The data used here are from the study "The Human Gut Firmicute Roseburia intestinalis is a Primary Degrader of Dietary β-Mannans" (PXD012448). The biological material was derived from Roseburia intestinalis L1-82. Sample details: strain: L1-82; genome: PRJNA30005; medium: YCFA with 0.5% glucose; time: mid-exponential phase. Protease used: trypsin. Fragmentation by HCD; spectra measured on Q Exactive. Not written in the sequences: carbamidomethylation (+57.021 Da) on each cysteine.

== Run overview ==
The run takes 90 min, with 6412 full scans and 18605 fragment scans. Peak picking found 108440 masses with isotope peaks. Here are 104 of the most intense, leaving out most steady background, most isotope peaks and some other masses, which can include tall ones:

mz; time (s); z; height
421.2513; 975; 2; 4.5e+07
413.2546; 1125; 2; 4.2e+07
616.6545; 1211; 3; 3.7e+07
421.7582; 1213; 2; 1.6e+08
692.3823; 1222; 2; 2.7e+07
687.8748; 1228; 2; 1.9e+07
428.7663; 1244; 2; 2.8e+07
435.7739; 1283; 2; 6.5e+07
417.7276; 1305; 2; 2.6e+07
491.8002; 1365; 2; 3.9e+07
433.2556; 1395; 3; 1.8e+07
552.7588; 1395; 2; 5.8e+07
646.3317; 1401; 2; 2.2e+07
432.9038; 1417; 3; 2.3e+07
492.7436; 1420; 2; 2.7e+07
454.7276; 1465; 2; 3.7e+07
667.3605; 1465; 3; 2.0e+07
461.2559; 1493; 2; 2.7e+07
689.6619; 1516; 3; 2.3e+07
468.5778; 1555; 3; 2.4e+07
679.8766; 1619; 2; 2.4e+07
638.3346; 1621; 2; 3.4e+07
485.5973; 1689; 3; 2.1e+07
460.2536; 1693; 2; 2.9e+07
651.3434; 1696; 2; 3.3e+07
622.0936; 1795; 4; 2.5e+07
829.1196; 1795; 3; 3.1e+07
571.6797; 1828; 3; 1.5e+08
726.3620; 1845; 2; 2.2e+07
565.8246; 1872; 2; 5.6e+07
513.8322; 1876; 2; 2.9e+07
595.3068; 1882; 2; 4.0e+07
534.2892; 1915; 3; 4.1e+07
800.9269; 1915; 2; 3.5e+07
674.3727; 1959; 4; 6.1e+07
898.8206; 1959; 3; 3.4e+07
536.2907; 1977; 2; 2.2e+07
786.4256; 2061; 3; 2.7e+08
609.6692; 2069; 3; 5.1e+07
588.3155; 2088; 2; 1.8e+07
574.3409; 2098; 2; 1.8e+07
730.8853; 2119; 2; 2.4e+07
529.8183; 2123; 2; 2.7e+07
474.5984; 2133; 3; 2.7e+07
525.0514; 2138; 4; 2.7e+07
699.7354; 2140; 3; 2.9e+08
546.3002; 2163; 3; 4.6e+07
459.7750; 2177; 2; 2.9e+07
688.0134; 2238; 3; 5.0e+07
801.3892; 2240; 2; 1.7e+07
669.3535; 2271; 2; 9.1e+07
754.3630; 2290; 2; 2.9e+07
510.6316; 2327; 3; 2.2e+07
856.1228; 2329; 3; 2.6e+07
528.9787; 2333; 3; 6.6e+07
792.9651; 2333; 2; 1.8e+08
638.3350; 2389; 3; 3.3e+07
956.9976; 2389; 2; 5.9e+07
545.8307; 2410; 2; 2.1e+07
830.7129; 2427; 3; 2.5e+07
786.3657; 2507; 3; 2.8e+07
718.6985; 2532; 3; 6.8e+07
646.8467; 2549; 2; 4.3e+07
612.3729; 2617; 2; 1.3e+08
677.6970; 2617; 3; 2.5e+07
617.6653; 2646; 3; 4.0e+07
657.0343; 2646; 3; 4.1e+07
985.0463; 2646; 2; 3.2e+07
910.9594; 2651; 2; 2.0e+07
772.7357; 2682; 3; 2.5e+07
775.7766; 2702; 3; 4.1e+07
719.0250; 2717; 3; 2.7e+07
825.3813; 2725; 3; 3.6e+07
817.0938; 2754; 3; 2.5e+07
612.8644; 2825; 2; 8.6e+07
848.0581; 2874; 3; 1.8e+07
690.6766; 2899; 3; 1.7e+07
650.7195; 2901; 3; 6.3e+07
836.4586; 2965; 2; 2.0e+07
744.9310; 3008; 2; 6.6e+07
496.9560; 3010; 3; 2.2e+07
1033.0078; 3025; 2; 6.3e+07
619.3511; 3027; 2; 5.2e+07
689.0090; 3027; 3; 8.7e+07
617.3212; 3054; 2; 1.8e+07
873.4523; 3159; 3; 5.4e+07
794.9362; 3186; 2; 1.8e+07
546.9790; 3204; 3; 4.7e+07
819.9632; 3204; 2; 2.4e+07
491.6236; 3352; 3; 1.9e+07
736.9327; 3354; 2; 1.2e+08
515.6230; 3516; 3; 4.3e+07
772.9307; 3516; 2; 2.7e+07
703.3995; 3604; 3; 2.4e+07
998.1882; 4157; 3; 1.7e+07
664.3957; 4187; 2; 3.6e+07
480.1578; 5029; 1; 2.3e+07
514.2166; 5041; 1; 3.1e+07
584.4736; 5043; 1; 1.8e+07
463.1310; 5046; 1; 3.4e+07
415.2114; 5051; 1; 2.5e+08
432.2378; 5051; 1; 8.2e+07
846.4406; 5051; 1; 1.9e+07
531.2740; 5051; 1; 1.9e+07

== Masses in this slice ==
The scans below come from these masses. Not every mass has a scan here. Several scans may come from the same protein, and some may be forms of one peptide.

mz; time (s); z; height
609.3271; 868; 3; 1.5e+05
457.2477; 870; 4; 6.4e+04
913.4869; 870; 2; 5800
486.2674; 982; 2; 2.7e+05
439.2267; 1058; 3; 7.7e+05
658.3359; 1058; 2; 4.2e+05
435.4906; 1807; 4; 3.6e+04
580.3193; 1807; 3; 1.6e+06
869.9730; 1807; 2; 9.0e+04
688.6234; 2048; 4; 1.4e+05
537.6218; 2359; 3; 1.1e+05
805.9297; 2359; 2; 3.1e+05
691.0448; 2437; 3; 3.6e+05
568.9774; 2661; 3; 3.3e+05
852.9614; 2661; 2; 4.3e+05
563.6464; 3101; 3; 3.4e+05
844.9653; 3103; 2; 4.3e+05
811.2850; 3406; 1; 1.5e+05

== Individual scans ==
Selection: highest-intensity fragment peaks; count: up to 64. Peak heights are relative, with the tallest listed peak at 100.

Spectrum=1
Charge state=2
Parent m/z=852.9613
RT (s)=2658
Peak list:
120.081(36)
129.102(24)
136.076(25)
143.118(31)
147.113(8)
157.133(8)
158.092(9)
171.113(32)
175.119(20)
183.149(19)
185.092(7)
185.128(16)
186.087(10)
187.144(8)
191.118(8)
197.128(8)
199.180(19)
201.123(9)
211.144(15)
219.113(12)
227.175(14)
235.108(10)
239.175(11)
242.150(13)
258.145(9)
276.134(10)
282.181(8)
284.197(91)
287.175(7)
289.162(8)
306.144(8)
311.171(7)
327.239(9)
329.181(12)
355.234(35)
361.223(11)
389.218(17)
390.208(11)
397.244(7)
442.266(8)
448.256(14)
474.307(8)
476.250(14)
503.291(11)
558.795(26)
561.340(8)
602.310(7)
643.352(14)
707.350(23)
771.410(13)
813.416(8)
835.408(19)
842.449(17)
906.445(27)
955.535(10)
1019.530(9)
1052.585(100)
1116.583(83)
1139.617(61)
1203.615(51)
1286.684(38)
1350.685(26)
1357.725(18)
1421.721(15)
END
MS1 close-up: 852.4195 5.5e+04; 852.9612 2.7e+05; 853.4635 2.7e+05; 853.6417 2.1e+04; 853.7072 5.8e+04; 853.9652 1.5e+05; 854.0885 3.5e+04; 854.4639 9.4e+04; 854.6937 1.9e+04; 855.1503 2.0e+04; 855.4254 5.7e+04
Peptide call: GIIAFSPLAQGM[Oxidation]LTNR
Chance of being right: 0.99
Source protein: L-glyceraldehyde 3-phosphate reductase (gpr_2, C7G8F9)
Explained peaks: immonium F = 120.081; a(2) = 143.118; internal IA-CO = 157.133; y(1)-NH3 = 158.092; b(2) = 171.113; y(1) = 175.119; internal PL-CO = 183.149; internal SP = 185.092; internal IA = 185.128; internal QG = 186.087; internal AF-CO = 191.118; internal II-CO = 199.180; internal PL = 211.144; internal AF = 219.113; internal II = 227.175; internal FS = 235.108; internal PLA = 282.181; b(3) = 284.197; y(2) = 289.162; internal AFS = 306.144; internal LTN-H2O = 311.171; a(4) = 327.239; internal LTN = 329.181; b(4) = 355.234; y(3) = 390.208; y(4) = 503.291; y(10)(2+) = 558.795; y(11)(2+) = 602.310; y(6)-CH4SO = 643.352; y(6) = 707.350; y(7)-CH4SO = 771.410; y(7) = 835.408; y(8)-CH4SO = 842.449; y(8) = 906.445; y(9)-CH4SO = 955.535; y(9) = 1019.530; y(10)-CH4SO = 1052.585; y(10) = 1116.583; y(11)-CH4SO = 1139.617; y(11) = 1203.615; y(12)-CH4SO = 1286.684; y(12) = 1350.685; y(13)-CH4SO = 1357.725; y(13) = 1421.721

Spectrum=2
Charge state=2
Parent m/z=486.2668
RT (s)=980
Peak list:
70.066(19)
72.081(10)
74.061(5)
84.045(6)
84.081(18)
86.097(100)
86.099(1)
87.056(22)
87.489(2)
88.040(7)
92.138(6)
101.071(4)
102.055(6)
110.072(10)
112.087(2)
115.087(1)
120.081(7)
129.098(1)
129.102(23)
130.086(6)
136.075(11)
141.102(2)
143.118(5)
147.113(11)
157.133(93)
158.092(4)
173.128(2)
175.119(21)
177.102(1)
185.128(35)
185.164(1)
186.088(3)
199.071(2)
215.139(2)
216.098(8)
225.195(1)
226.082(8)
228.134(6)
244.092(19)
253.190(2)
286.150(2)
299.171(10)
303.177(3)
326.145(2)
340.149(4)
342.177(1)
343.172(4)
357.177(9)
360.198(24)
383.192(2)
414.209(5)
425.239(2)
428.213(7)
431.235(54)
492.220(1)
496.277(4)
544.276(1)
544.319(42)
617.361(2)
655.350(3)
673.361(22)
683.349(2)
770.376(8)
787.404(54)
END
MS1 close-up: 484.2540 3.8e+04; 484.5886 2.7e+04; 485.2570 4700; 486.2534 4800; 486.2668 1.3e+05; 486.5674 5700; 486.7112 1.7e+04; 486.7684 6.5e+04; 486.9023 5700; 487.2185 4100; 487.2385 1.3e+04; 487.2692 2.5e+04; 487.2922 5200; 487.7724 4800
Peptide call: ALNELAGQR
Chance of being right: 0.99
Source protein: L-glyceraldehyde 3-phosphate reductase (gpr_2, C7G8F9)
Explained peaks: immonium E-H2O = 84.045; immonium L/I = 86.097; immonium N = 87.056; immonium Q = 101.071; immonium E = 102.055; immonium R-NH3 = 112.087; a(2) = 157.133; y(1)-NH3 = 158.092; y(1) = 175.119; b(2) = 185.128; internal GQ = 186.088; internal NE-CO = 216.098; internal NE-H2O = 226.082; internal LN = 228.134; internal NE = 244.092; y(2)-NH3 = 286.150; b(3) = 299.171; y(2) = 303.177; y(3)-NH3 = 343.172; internal LNE = 357.177; y(3) = 360.198; y(4)-NH3 = 414.209; b(4) = 428.213; y(4) = 431.235; y(5) = 544.319; y(6)-H2O = 655.350; y(6) = 673.361; y(7)-NH3 = 770.376; y(7) = 787.404

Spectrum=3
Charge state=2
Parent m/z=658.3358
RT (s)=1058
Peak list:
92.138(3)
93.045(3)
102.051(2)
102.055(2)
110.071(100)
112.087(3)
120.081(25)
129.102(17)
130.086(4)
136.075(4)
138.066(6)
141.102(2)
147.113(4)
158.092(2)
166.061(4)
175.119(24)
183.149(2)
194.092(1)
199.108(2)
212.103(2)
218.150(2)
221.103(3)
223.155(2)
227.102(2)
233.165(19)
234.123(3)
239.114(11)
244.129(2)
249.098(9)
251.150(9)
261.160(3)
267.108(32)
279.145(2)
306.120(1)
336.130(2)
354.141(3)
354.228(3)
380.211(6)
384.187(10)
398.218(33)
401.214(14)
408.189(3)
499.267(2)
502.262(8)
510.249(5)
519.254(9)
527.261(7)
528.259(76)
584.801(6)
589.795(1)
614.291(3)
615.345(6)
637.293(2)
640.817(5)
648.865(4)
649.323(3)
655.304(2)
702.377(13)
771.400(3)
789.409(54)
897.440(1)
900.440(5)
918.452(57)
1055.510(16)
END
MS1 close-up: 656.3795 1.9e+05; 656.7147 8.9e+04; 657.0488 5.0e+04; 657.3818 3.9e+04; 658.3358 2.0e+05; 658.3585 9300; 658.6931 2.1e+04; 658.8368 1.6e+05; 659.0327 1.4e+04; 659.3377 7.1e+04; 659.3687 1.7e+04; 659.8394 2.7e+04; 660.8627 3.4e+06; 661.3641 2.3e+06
Peptide call: FLHESSLTPER
Chance of being right: 0.99
Source protein: L-glyceraldehyde 3-phosphate reductase (gpr_2, C7G8F9)
Explained peaks: immonium E = 102.055; immonium H = 110.071; immonium R-NH3 = 112.087; immonium F = 120.081; y(1)-NH3 = 158.092; y(1) = 175.119; internal TP = 199.108; internal LH-CO = 223.155; internal PE = 227.102; a(2) = 233.165; internal HE-CO = 239.114; internal HE-H2O = 249.098; internal LH = 251.150; b(2) = 261.160; internal HE = 267.108; internal HES-H2O = 336.130; internal HES = 354.141; b(3)-H2O = 380.211; y(3)-NH3 = 384.187; b(3) = 398.218; y(3) = 401.214; a(4) = 499.267; y(4) = 502.262; y(9)-H2O(2+) = 519.254; b(4) = 527.261; y(9)(2+) = 528.259; y(10)(2+) = 584.801; b(5) = 614.291; y(5) = 615.345; y(6) = 702.377; y(7)-H2O = 771.400; y(7) = 789.409; b(8)-H2O = 897.440; y(8)-H2O = 900.440; y(8) = 918.452; y(9) = 1055.510

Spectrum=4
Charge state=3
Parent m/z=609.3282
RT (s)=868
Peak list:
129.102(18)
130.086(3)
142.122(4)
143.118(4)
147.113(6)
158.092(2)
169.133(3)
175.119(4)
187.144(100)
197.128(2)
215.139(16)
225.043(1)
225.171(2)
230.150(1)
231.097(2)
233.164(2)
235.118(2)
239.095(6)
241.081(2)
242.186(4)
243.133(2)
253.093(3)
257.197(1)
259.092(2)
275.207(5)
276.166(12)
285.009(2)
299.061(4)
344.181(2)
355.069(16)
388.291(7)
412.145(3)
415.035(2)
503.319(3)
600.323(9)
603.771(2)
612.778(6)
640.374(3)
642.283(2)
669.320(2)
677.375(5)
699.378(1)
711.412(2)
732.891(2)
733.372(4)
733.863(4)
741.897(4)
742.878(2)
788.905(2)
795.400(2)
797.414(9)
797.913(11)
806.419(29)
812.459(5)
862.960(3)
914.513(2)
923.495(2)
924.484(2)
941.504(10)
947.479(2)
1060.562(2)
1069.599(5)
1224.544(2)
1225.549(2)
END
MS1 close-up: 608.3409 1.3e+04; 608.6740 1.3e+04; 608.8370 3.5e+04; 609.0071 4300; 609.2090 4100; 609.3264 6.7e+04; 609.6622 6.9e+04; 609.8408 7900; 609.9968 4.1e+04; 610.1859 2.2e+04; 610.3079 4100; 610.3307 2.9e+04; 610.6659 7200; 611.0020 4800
Peptide call: TIEENGLKETAHDLKK
Chance of being right: 0.99
Source protein: L-glyceraldehyde 3-phosphate reductase (gpr_2, C7G8F9)
Explained peaks: y(1)-H2O = 129.102; y(1)-NH3 = 130.086; y(1) = 147.113; a(2) = 187.144; b(2)-H2O = 197.128; b(2) = 215.139; internal ET = 231.097; internal EE-H2O = 241.081; internal LK = 242.186; internal IE = 243.133; internal HD = 253.093; y(2)-H2O = 257.197; internal EE = 259.092; y(2) = 275.207; b(3) = 344.181; y(3) = 388.291; y(4) = 503.319; y(5) = 640.374; y(12)(2+) = 677.375; y(6) = 711.412; y(13)-H2O(2+) = 732.891; y(13)(2+) = 741.897; y(14)-H2O(2+) = 797.414; y(14)-NH3(2+) = 797.913; y(14)(2+) = 806.419; y(7) = 812.459; y(15)(2+) = 862.960; y(8)-H2O = 923.495; y(8)-NH3 = 924.484; y(8) = 941.504; y(9) = 1069.599

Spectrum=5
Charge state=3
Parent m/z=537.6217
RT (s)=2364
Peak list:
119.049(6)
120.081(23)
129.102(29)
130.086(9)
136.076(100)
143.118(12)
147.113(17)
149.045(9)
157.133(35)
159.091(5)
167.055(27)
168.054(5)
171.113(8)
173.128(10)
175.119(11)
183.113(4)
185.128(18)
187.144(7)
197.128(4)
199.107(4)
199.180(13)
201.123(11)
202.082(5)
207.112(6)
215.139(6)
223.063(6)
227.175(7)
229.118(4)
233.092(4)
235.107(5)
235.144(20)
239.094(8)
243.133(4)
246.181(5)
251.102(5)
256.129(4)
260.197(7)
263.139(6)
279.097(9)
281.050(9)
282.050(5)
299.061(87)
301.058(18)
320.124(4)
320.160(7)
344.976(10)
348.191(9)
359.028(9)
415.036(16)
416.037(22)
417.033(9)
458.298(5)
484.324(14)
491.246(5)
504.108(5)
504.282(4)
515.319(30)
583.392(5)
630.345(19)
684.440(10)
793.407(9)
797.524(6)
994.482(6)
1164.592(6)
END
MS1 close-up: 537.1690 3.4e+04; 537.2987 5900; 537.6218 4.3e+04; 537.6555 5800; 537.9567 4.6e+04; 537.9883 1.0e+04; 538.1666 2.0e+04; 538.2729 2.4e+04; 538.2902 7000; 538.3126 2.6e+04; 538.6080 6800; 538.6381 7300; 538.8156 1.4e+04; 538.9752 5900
Peptide call: ALYVGLSNYDGPTLK
Chance of being right: 0.99
Source protein: L-glyceraldehyde 3-phosphate reductase (gpr_2, C7G8F9)
Explained peaks: y(1)-H2O = 129.102; y(1)-NH3 = 130.086; immonium Y = 136.076; y(1) = 147.113; a(2) = 157.133; b(2) = 185.128; internal GPT = 256.129; y(2) = 260.197; internal YVG = 320.160; b(3) = 348.191; y(4) = 458.298; b(5) = 504.282; y(5) = 515.319; y(6) = 630.345; y(7) = 793.407; y(9) = 994.482; y(11) = 1164.592
Further peaks fit a co-eluting peptide: YDLTVPLVR [z=2] - y(1) = 175.119; b(2) = 279.097; y(4) = 484.324; y(5) = 583.392; y(6) = 684.440; y(7) = 797.524

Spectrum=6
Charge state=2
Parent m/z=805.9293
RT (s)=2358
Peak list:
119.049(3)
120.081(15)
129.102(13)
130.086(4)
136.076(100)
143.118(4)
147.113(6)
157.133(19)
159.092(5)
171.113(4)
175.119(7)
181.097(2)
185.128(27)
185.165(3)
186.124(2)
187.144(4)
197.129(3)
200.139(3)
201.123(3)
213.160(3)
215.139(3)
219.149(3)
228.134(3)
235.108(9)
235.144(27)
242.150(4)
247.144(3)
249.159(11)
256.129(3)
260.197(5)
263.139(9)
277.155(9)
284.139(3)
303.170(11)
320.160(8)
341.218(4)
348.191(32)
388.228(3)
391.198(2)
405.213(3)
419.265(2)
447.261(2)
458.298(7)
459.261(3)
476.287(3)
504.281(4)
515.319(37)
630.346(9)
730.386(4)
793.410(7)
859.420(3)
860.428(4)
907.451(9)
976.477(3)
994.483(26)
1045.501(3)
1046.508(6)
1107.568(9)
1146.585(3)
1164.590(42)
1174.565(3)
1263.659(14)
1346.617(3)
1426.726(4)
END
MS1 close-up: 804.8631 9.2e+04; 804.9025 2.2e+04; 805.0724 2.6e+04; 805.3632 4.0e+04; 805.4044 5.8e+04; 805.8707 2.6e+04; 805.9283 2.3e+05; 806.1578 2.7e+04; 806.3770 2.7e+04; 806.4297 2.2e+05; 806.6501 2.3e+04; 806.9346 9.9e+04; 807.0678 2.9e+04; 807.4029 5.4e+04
The same neutral mass as scan 5, in a different charge state and at about the same time. Recurring here: that scan's y(1), y(2), y(4), y(5), y(6), y(7), y(9) and y(11).
Peptide call: ALYVGLSNYDGPTLK
Chance of being right: 0.99
Source protein: L-glyceraldehyde 3-phosphate reductase (gpr_2, C7G8F9)
Explained peaks: y(1)-H2O = 129.102; y(1)-NH3 = 130.086; immonium Y = 136.076; internal GL-CO = 143.118; y(1) = 147.113; a(2) = 157.133; internal GL = 171.113; b(2) = 185.128; internal TL-CO = 187.144; internal TL-H2O = 197.129; internal LS = 201.123; internal TL = 215.139; internal YV-CO = 235.144; internal LY-CO = 249.159; internal GPT = 256.129; y(2) = 260.197; internal YV = 263.139; internal LY = 277.155; internal YVG = 320.160; b(3) = 348.191; a(4) = 419.265; b(4) = 447.261; y(4) = 458.298; a(5) = 476.287; b(5) = 504.281; y(5) = 515.319; y(6) = 630.346; y(7) = 793.410; y(8) = 907.451; y(9)-H2O = 976.477; y(9) = 994.483; y(10) = 1107.568; y(11)-H2O = 1146.585; y(11) = 1164.590; y(12) = 1263.659; y(13) = 1426.726

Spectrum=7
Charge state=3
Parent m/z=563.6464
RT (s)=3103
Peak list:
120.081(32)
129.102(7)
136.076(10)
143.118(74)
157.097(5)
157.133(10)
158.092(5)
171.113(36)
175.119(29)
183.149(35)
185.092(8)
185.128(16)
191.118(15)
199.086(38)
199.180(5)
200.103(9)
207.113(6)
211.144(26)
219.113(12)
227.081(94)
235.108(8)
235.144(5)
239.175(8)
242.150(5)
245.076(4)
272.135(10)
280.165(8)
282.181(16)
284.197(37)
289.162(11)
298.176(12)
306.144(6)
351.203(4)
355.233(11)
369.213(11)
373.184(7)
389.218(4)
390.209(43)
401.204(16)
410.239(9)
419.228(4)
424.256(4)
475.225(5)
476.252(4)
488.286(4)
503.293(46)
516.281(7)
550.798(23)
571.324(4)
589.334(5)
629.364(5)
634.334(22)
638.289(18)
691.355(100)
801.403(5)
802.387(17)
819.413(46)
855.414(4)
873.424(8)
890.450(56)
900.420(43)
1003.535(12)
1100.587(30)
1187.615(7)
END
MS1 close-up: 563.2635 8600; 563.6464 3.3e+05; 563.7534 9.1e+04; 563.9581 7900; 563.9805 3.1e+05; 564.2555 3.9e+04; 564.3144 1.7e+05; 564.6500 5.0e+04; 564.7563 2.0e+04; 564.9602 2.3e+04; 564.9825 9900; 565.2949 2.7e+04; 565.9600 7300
Relative to scan 1, this peptide measures about 15.99 Da lighter. The peaks in common include scan 1's b(2), b(3), b(4), y(1), y(2), y(3) and y(4). Moved by the same mass: scan 1's y(6) to 691.355, y(7) to 819.413, y(8) to 890.450, y(9) to 1003.535, y(10) to 1100.587.
Peptide call: GIIAFSPLAQGMLTNR
Chance of being right: 0.99
Source protein: L-glyceraldehyde 3-phosphate reductase (gpr_2, C7G8F9)
Explained peaks: immonium F = 120.081; a(2) = 143.118; internal SP-CO = 157.097; internal IA-CO = 157.133; y(1)-NH3 = 158.092; b(2) = 171.113; y(1) = 175.119; internal PL-CO = 183.149; internal SP = 185.092; internal IA = 185.128; internal AF-CO = 191.118; internal AQ = 200.103; internal FS-CO = 207.113; internal PL = 211.144; internal AF = 219.113; internal FS = 235.108; y(2)-NH3 = 272.135; internal SPL-H2O = 280.165; internal PLA = 282.181; b(3) = 284.197; y(2) = 289.162; internal SPL = 298.176; internal AFS = 306.144; b(4) = 355.233; internal SPLA = 369.213; y(3)-NH3 = 373.184; y(3) = 390.209; y(7)-H2O(2+) = 401.204; internal PLAQ = 410.239; internal IAFS = 419.228; y(4) = 503.293; y(10)(2+) = 550.798; b(6)-H2O = 571.324; b(6) = 589.334; y(5) = 634.334; y(6) = 691.355; y(7)-H2O = 801.403; y(7)-NH3 = 802.387; y(7) = 819.413; y(8)-NH3 = 873.424; y(8) = 890.450; y(9) = 1003.535; y(10) = 1100.587; y(11) = 1187.615

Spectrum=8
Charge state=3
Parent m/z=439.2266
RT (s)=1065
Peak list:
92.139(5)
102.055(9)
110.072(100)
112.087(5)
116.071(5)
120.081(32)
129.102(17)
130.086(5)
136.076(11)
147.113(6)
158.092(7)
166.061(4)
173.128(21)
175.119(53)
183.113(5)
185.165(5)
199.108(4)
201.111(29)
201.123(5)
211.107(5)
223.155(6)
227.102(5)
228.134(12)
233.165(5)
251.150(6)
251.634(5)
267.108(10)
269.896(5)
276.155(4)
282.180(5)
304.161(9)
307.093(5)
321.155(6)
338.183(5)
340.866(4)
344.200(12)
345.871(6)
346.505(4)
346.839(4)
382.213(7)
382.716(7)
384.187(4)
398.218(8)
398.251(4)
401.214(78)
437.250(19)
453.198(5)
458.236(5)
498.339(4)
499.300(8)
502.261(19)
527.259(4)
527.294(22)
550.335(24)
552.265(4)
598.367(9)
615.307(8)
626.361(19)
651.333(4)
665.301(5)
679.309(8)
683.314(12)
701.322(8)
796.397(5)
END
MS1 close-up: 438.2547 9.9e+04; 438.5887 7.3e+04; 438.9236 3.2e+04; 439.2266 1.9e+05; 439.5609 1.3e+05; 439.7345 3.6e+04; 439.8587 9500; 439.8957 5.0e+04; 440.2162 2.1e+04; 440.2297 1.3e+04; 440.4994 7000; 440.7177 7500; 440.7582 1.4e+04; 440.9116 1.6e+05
The same neutral mass as scan 3, at another charge and at about the same time. The peaks in common include that scan's b(3), b(4), y(1), y(3) and y(4).
Peptide call: FLHESSLTPER
Chance of being right: 0.99
Source protein: L-glyceraldehyde 3-phosphate reductase (gpr_2, C7G8F9)
Explained peaks: immonium E = 102.055; immonium H = 110.072; immonium R-NH3 = 112.087; immonium F = 120.081; y(1)-NH3 = 158.092; internal SL-CO = 173.128; y(1) = 175.119; internal SL-H2O = 183.113; internal TP = 199.108; y(3)(2+) = 201.111; internal SL = 201.123; internal LH-CO = 223.155; internal PE = 227.102; a(2) = 233.165; internal LH = 251.150; y(4)(2+) = 251.634; internal HE = 267.108; y(2) = 304.161; y(3)-NH3 = 384.187; b(3) = 398.218; y(3) = 401.214; b(8)(2+) = 458.236; y(4) = 502.261; b(4) = 527.259; b(6)-H2O = 683.314; b(6) = 701.322; b(7)-H2O = 796.397

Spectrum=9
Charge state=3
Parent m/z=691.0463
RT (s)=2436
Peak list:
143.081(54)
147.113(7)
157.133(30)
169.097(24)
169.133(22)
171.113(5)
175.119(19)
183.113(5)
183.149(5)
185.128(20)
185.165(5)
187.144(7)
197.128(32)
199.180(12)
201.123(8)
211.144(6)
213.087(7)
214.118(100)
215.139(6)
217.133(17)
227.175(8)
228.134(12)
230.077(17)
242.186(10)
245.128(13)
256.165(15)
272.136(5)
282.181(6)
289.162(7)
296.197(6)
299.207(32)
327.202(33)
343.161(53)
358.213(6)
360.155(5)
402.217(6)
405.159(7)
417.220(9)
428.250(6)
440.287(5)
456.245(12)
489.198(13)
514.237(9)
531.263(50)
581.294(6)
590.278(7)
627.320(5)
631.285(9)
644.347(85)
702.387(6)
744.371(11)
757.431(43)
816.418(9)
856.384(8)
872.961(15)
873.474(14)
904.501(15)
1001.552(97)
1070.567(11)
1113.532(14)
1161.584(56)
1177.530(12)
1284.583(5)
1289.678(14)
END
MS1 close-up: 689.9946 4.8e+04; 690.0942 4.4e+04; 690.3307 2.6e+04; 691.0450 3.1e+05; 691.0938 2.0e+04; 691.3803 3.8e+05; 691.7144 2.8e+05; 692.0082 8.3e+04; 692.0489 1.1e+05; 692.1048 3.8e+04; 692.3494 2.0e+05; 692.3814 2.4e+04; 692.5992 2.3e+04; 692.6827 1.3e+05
Peptide call: AAAILNDLKCPFIINQNR
Chance of being right: 0.99
Source protein: L-glyceraldehyde 3-phosphate reductase (gpr_2, C7G8F9)
Explained peaks: b(2) = 143.081; internal AI-CO = 157.133; y(1) = 175.119; internal AI = 185.128; internal IL-CO = 199.180; b(3) = 214.118; internal PF-CO = 217.133; internal IL = 227.175; internal LN = 228.134; internal ND = 230.077; internal LK = 242.186; internal PF = 245.128; internal AAI = 256.165; y(2)-NH3 = 272.136; y(2) = 289.162; a(4) = 299.207; b(4) = 327.202; internal LND = 343.161; internal PFI = 358.213; internal LKC = 402.217; internal CPF = 405.159; y(3) = 417.220; b(5) = 440.287; internal ILND = 456.245; y(4)-NH3 = 514.237; y(4) = 531.263; y(9)(2+) = 581.294; y(5)-NH3 = 627.320; y(5) = 644.347; y(6) = 757.431; y(13)(2+) = 816.418; y(14)(2+) = 872.961; y(7) = 904.501; y(8) = 1001.552; b(10) = 1070.567; y(9) = 1161.584; y(10) = 1289.678

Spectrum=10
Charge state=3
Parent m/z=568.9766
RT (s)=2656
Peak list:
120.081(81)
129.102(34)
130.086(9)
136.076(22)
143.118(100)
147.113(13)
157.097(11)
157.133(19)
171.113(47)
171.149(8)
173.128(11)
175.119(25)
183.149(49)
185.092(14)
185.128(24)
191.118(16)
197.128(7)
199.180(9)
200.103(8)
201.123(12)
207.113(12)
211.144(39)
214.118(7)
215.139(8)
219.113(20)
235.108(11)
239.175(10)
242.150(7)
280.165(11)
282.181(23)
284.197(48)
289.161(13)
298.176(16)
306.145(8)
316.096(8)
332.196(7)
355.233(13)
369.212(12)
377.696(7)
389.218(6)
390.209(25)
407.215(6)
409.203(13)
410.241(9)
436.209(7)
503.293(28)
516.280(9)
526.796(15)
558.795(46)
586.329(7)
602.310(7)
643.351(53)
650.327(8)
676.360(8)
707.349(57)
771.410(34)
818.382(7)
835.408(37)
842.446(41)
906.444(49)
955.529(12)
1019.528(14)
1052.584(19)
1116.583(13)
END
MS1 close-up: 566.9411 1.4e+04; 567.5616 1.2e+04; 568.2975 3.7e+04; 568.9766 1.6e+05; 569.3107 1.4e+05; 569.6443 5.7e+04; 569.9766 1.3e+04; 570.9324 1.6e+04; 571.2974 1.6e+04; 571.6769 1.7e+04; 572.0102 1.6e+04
The same neutral mass as scan 1, in a different charge state and at about the same time. Recurring here: scan 1's y(4), y(6), y(7), y(8), y(9), y(10), y(10)(2+) and y(11)(2+).
Peptide call: GIIAFSPLAQGM[Oxidation]LTNR
Chance of being right: 0.99
Source protein: L-glyceraldehyde 3-phosphate reductase (gpr_2, C7G8F9)
Explained peaks: immonium F = 120.081; a(2) = 143.118; internal SP-CO = 157.097; internal IA-CO = 157.133; b(2) = 171.113; y(1) = 175.119; internal PL-CO = 183.149; internal SP = 185.092; internal IA = 185.128; internal AF-CO = 191.118; internal LT-H2O = 197.128; internal AQ = 200.103; internal FS-CO = 207.113; internal PL = 211.144; internal LT = 215.139; internal AF = 219.113; internal FS = 235.108; internal SPL-H2O = 280.165; internal PLA = 282.181; b(3) = 284.197; y(2) = 289.161; internal SPL = 298.176; internal AFS = 306.145; internal IAF = 332.196; b(4) = 355.233; internal SPLA = 369.212; y(3) = 390.209; y(7)-H2O(2+) = 409.203; internal PLAQ = 410.241; y(4) = 503.293; y(10)-CH4SO(2+) = 526.796; y(10)(2+) = 558.795; y(5)-CH4SO = 586.329; y(11)(2+) = 602.310; y(6)-CH4SO = 643.351; y(5) = 650.327; y(6) = 707.349; y(7)-CH4SO = 771.410; y(7)-NH3 = 818.382; y(7) = 835.408; y(8)-CH4SO = 842.446; y(8) = 906.444; y(9)-CH4SO = 955.529; y(9) = 1019.528; y(10)-CH4SO = 1052.584; y(10) = 1116.583

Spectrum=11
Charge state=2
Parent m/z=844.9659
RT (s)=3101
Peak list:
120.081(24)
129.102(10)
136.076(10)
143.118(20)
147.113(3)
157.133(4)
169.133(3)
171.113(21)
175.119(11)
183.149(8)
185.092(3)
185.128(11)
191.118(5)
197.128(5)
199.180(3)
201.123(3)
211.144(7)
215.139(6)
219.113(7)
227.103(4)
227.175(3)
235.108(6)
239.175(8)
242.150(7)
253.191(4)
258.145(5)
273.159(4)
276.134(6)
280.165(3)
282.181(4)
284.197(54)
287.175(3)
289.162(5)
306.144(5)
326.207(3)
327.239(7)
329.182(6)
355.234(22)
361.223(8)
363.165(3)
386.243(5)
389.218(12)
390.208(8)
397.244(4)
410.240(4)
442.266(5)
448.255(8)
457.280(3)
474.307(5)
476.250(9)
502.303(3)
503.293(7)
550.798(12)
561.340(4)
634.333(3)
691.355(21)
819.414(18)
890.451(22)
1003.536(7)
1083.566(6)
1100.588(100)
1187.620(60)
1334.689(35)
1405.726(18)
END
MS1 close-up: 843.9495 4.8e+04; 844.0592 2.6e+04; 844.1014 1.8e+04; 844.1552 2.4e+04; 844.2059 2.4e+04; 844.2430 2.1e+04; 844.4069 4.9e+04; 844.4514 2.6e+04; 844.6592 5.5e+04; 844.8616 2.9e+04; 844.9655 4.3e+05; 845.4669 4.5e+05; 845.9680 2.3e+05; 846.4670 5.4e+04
The same neutral mass as scan 7, at another charge and at about the same time. The peaks in common include that scan's y(5), y(6), y(7), y(8), y(9), y(10), y(10)(2+) and y(11).
Peptide call: GIIAFSPLAQGMLTNR
Chance of being right: 0.99
Source protein: L-glyceraldehyde 3-phosphate reductase (gpr_2, C7G8F9)
Explained peaks: immonium F = 120.081; a(2) = 143.118; internal IA-CO = 157.133; b(2) = 171.113; y(1) = 175.119; internal PL-CO = 183.149; internal SP = 185.092; internal IA = 185.128; internal AF-CO = 191.118; internal LT-H2O = 197.128; internal II-CO = 199.180; internal PL = 211.144; internal LT = 215.139; internal AF = 219.113; internal II = 227.175; internal FS = 235.108; internal PLA = 282.181; b(3) = 284.197; y(2) = 289.162; internal AFS = 306.144; a(4) = 327.239; internal LTN = 329.182; b(4) = 355.234; y(3) = 390.208; internal PLAQ = 410.240; a(5) = 474.307; b(5) = 502.303; y(4) = 503.293; y(10)(2+) = 550.798; y(5) = 634.333; y(6) = 691.355; y(7) = 819.414; y(8) = 890.451; y(9) = 1003.536; y(10)-NH3 = 1083.566; y(10) = 1100.588; y(11) = 1187.620; y(12) = 1334.689; y(13) = 1405.726

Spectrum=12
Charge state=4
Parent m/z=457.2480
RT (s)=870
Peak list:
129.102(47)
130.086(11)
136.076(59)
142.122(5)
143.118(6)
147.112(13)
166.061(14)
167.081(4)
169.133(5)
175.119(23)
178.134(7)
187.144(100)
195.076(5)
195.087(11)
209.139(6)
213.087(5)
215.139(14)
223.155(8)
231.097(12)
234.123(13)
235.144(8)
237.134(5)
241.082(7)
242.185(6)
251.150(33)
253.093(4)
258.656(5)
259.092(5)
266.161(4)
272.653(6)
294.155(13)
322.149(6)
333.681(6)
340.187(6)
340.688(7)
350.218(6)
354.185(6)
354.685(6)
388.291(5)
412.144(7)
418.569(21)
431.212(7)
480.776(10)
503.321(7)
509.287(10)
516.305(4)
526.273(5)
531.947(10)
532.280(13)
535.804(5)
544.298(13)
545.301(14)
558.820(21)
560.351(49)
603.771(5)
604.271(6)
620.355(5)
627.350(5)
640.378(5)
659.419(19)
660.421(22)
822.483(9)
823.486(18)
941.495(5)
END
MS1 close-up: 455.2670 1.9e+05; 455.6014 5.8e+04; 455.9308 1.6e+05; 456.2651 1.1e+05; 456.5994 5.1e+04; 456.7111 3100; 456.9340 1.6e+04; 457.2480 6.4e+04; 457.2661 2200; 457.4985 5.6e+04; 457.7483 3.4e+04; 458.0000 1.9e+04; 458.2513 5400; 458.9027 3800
Same neutral mass as scan 4, in a different charge state and at about the same time. The peaks in common include that scan's b(2), y(1), y(3), y(4), y(5) and y(8).
Peptide call: TIEENGLKETAHDLKK
Chance of being right: 0.90
Source protein: L-glyceraldehyde 3-phosphate reductase (gpr_2, C7G8F9)
Explained peaks: y(1)-H2O = 129.102; y(1)-NH3 = 130.086; y(1) = 147.112; a(2) = 187.144; b(2) = 215.139; y(3) = 388.291; y(4) = 503.321; y(11)(2+) = 620.355; y(5) = 640.378; y(8) = 941.495
Further peaks fit a co-eluting peptide: LHVGHYVGSLKR [z=3] - y(1) = 175.119; b(2) = 251.150; b(3) = 350.218; b(5) = 544.298; y(5) = 560.351; y(6) = 659.419; y(7) = 822.483

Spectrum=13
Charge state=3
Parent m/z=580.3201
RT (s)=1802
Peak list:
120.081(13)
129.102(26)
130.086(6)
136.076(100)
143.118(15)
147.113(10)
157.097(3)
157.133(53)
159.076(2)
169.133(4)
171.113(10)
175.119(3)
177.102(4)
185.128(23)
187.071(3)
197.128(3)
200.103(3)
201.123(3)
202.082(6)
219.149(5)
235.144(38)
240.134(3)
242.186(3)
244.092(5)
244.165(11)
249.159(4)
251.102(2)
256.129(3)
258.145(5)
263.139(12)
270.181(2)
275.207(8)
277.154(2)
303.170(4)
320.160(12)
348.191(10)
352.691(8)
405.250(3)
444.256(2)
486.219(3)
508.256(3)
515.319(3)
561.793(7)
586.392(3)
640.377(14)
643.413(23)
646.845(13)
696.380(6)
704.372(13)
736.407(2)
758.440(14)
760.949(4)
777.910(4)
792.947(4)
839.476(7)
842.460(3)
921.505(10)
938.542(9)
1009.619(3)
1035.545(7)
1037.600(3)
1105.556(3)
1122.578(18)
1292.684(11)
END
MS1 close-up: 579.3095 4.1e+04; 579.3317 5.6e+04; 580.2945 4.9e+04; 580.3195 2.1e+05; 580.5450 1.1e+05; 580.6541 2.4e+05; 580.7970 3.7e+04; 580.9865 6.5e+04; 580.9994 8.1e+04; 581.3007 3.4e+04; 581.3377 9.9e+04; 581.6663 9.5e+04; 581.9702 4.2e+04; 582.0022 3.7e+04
Against scan 6, this peptide measures about 128.09 Da heavier. Recurring here: that scan's b(2), b(3) and y(1). Shifted by that mass: that scan's y(4) to 586.392 (y(5) here), y(5) to 643.413 (y(6) here), y(6) to 758.440 (y(7) here), y(7) to 921.505 (y(8) here), y(8) to 1035.545 (y(9) here).
Peptide call: ALYVGLSNYDGPTLKK
Chance of being right: 0.99
Source protein: L-glyceraldehyde 3-phosphate reductase (gpr_2, C7G8F9)
Explained peaks: y(1)-H2O = 129.102; y(1)-NH3 = 130.086; immonium Y = 136.076; internal GL-CO = 143.118; y(1) = 147.113; a(2) = 157.133; internal GL = 171.113; b(2) = 185.128; internal LS = 201.123; internal SN = 202.082; internal YV-CO = 235.144; internal GLS-H2O = 240.134; internal LK = 242.186; internal LY-CO = 249.159; internal GPT = 256.129; internal GLS = 258.145; internal YV = 263.139; y(2) = 275.207; internal LY = 277.154; internal YVG = 320.160; b(3) = 348.191; y(10)(2+) = 561.793; y(5) = 586.392; y(6) = 643.413; y(12)(2+) = 646.845; y(13)(2+) = 696.380; y(7) = 758.440; y(14)(2+) = 777.910; y(8) = 921.505; y(9) = 1035.545; y(10)-NH3 = 1105.556; y(10) = 1122.578; y(12) = 1292.684
Further peaks fit a co-eluting peptide: GVINLRGEVVPVM[Oxidation]SVR [z=3] - b(2) = 157.097; y(1) = 175.119; b(3) = 270.181; y(4) = 508.256; y(6) = 704.372; b(8) = 839.476; b(9) = 938.542

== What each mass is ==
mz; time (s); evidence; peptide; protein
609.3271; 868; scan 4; TIEENGLKETAHDLKK; L-glyceraldehyde 3-phosphate reductase (C7G8F9)
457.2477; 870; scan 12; TIEENGLKETAHDLKK; L-glyceraldehyde 3-phosphate reductase (C7G8F9)
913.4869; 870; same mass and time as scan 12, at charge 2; TIEENGLKETAHDLKK; L-glyceraldehyde 3-phosphate reductase (C7G8F9)
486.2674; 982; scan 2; ALNELAGQR; L-glyceraldehyde 3-phosphate reductase (C7G8F9)
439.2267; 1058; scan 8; FLHESSLTPER; L-glyceraldehyde 3-phosphate reductase (C7G8F9)
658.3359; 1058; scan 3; FLHESSLTPER; L-glyceraldehyde 3-phosphate reductase (C7G8F9)
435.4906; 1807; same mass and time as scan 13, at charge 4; ALYVGLSNYDGPTLKK; L-glyceraldehyde 3-phosphate reductase (C7G8F9)
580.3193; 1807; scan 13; ALYVGLSNYDGPTLKK; L-glyceraldehyde 3-phosphate reductase (C7G8F9)
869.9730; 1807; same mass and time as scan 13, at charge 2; ALYVGLSNYDGPTLKK; L-glyceraldehyde 3-phosphate reductase (C7G8F9)
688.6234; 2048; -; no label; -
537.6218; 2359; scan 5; ALYVGLSNYDGPTLK; L-glyceraldehyde 3-phosphate reductase (C7G8F9)
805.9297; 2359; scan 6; ALYVGLSNYDGPTLK; L-glyceraldehyde 3-phosphate reductase (C7G8F9)
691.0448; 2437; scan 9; AAAILNDLKCPFIINQNR; L-glyceraldehyde 3-phosphate reductase (C7G8F9)
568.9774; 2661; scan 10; GIIAFSPLAQGM[Oxidation]LTNR; L-glyceraldehyde 3-phosphate reductase (C7G8F9)
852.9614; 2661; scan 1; GIIAFSPLAQGM[Oxidation]LTNR; L-glyceraldehyde 3-phosphate reductase (C7G8F9)
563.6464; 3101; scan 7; GIIAFSPLAQGMLTNR; L-glyceraldehyde 3-phosphate reductase (C7G8F9)
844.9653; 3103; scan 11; GIIAFSPLAQGMLTNR; L-glyceraldehyde 3-phosphate reductase (C7G8F9)
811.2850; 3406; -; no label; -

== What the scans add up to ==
- Scans 1, 2, 3, 4, 5, 6, 7, 8, 9, 10, 11, 12 and 13: 7 peptides of L-glyceraldehyde 3-phosphate reductase (gpr_2, C7G8F9). These scans cover residues 161-194, 201-232, 249-259 and 265-273 of its 329 residues.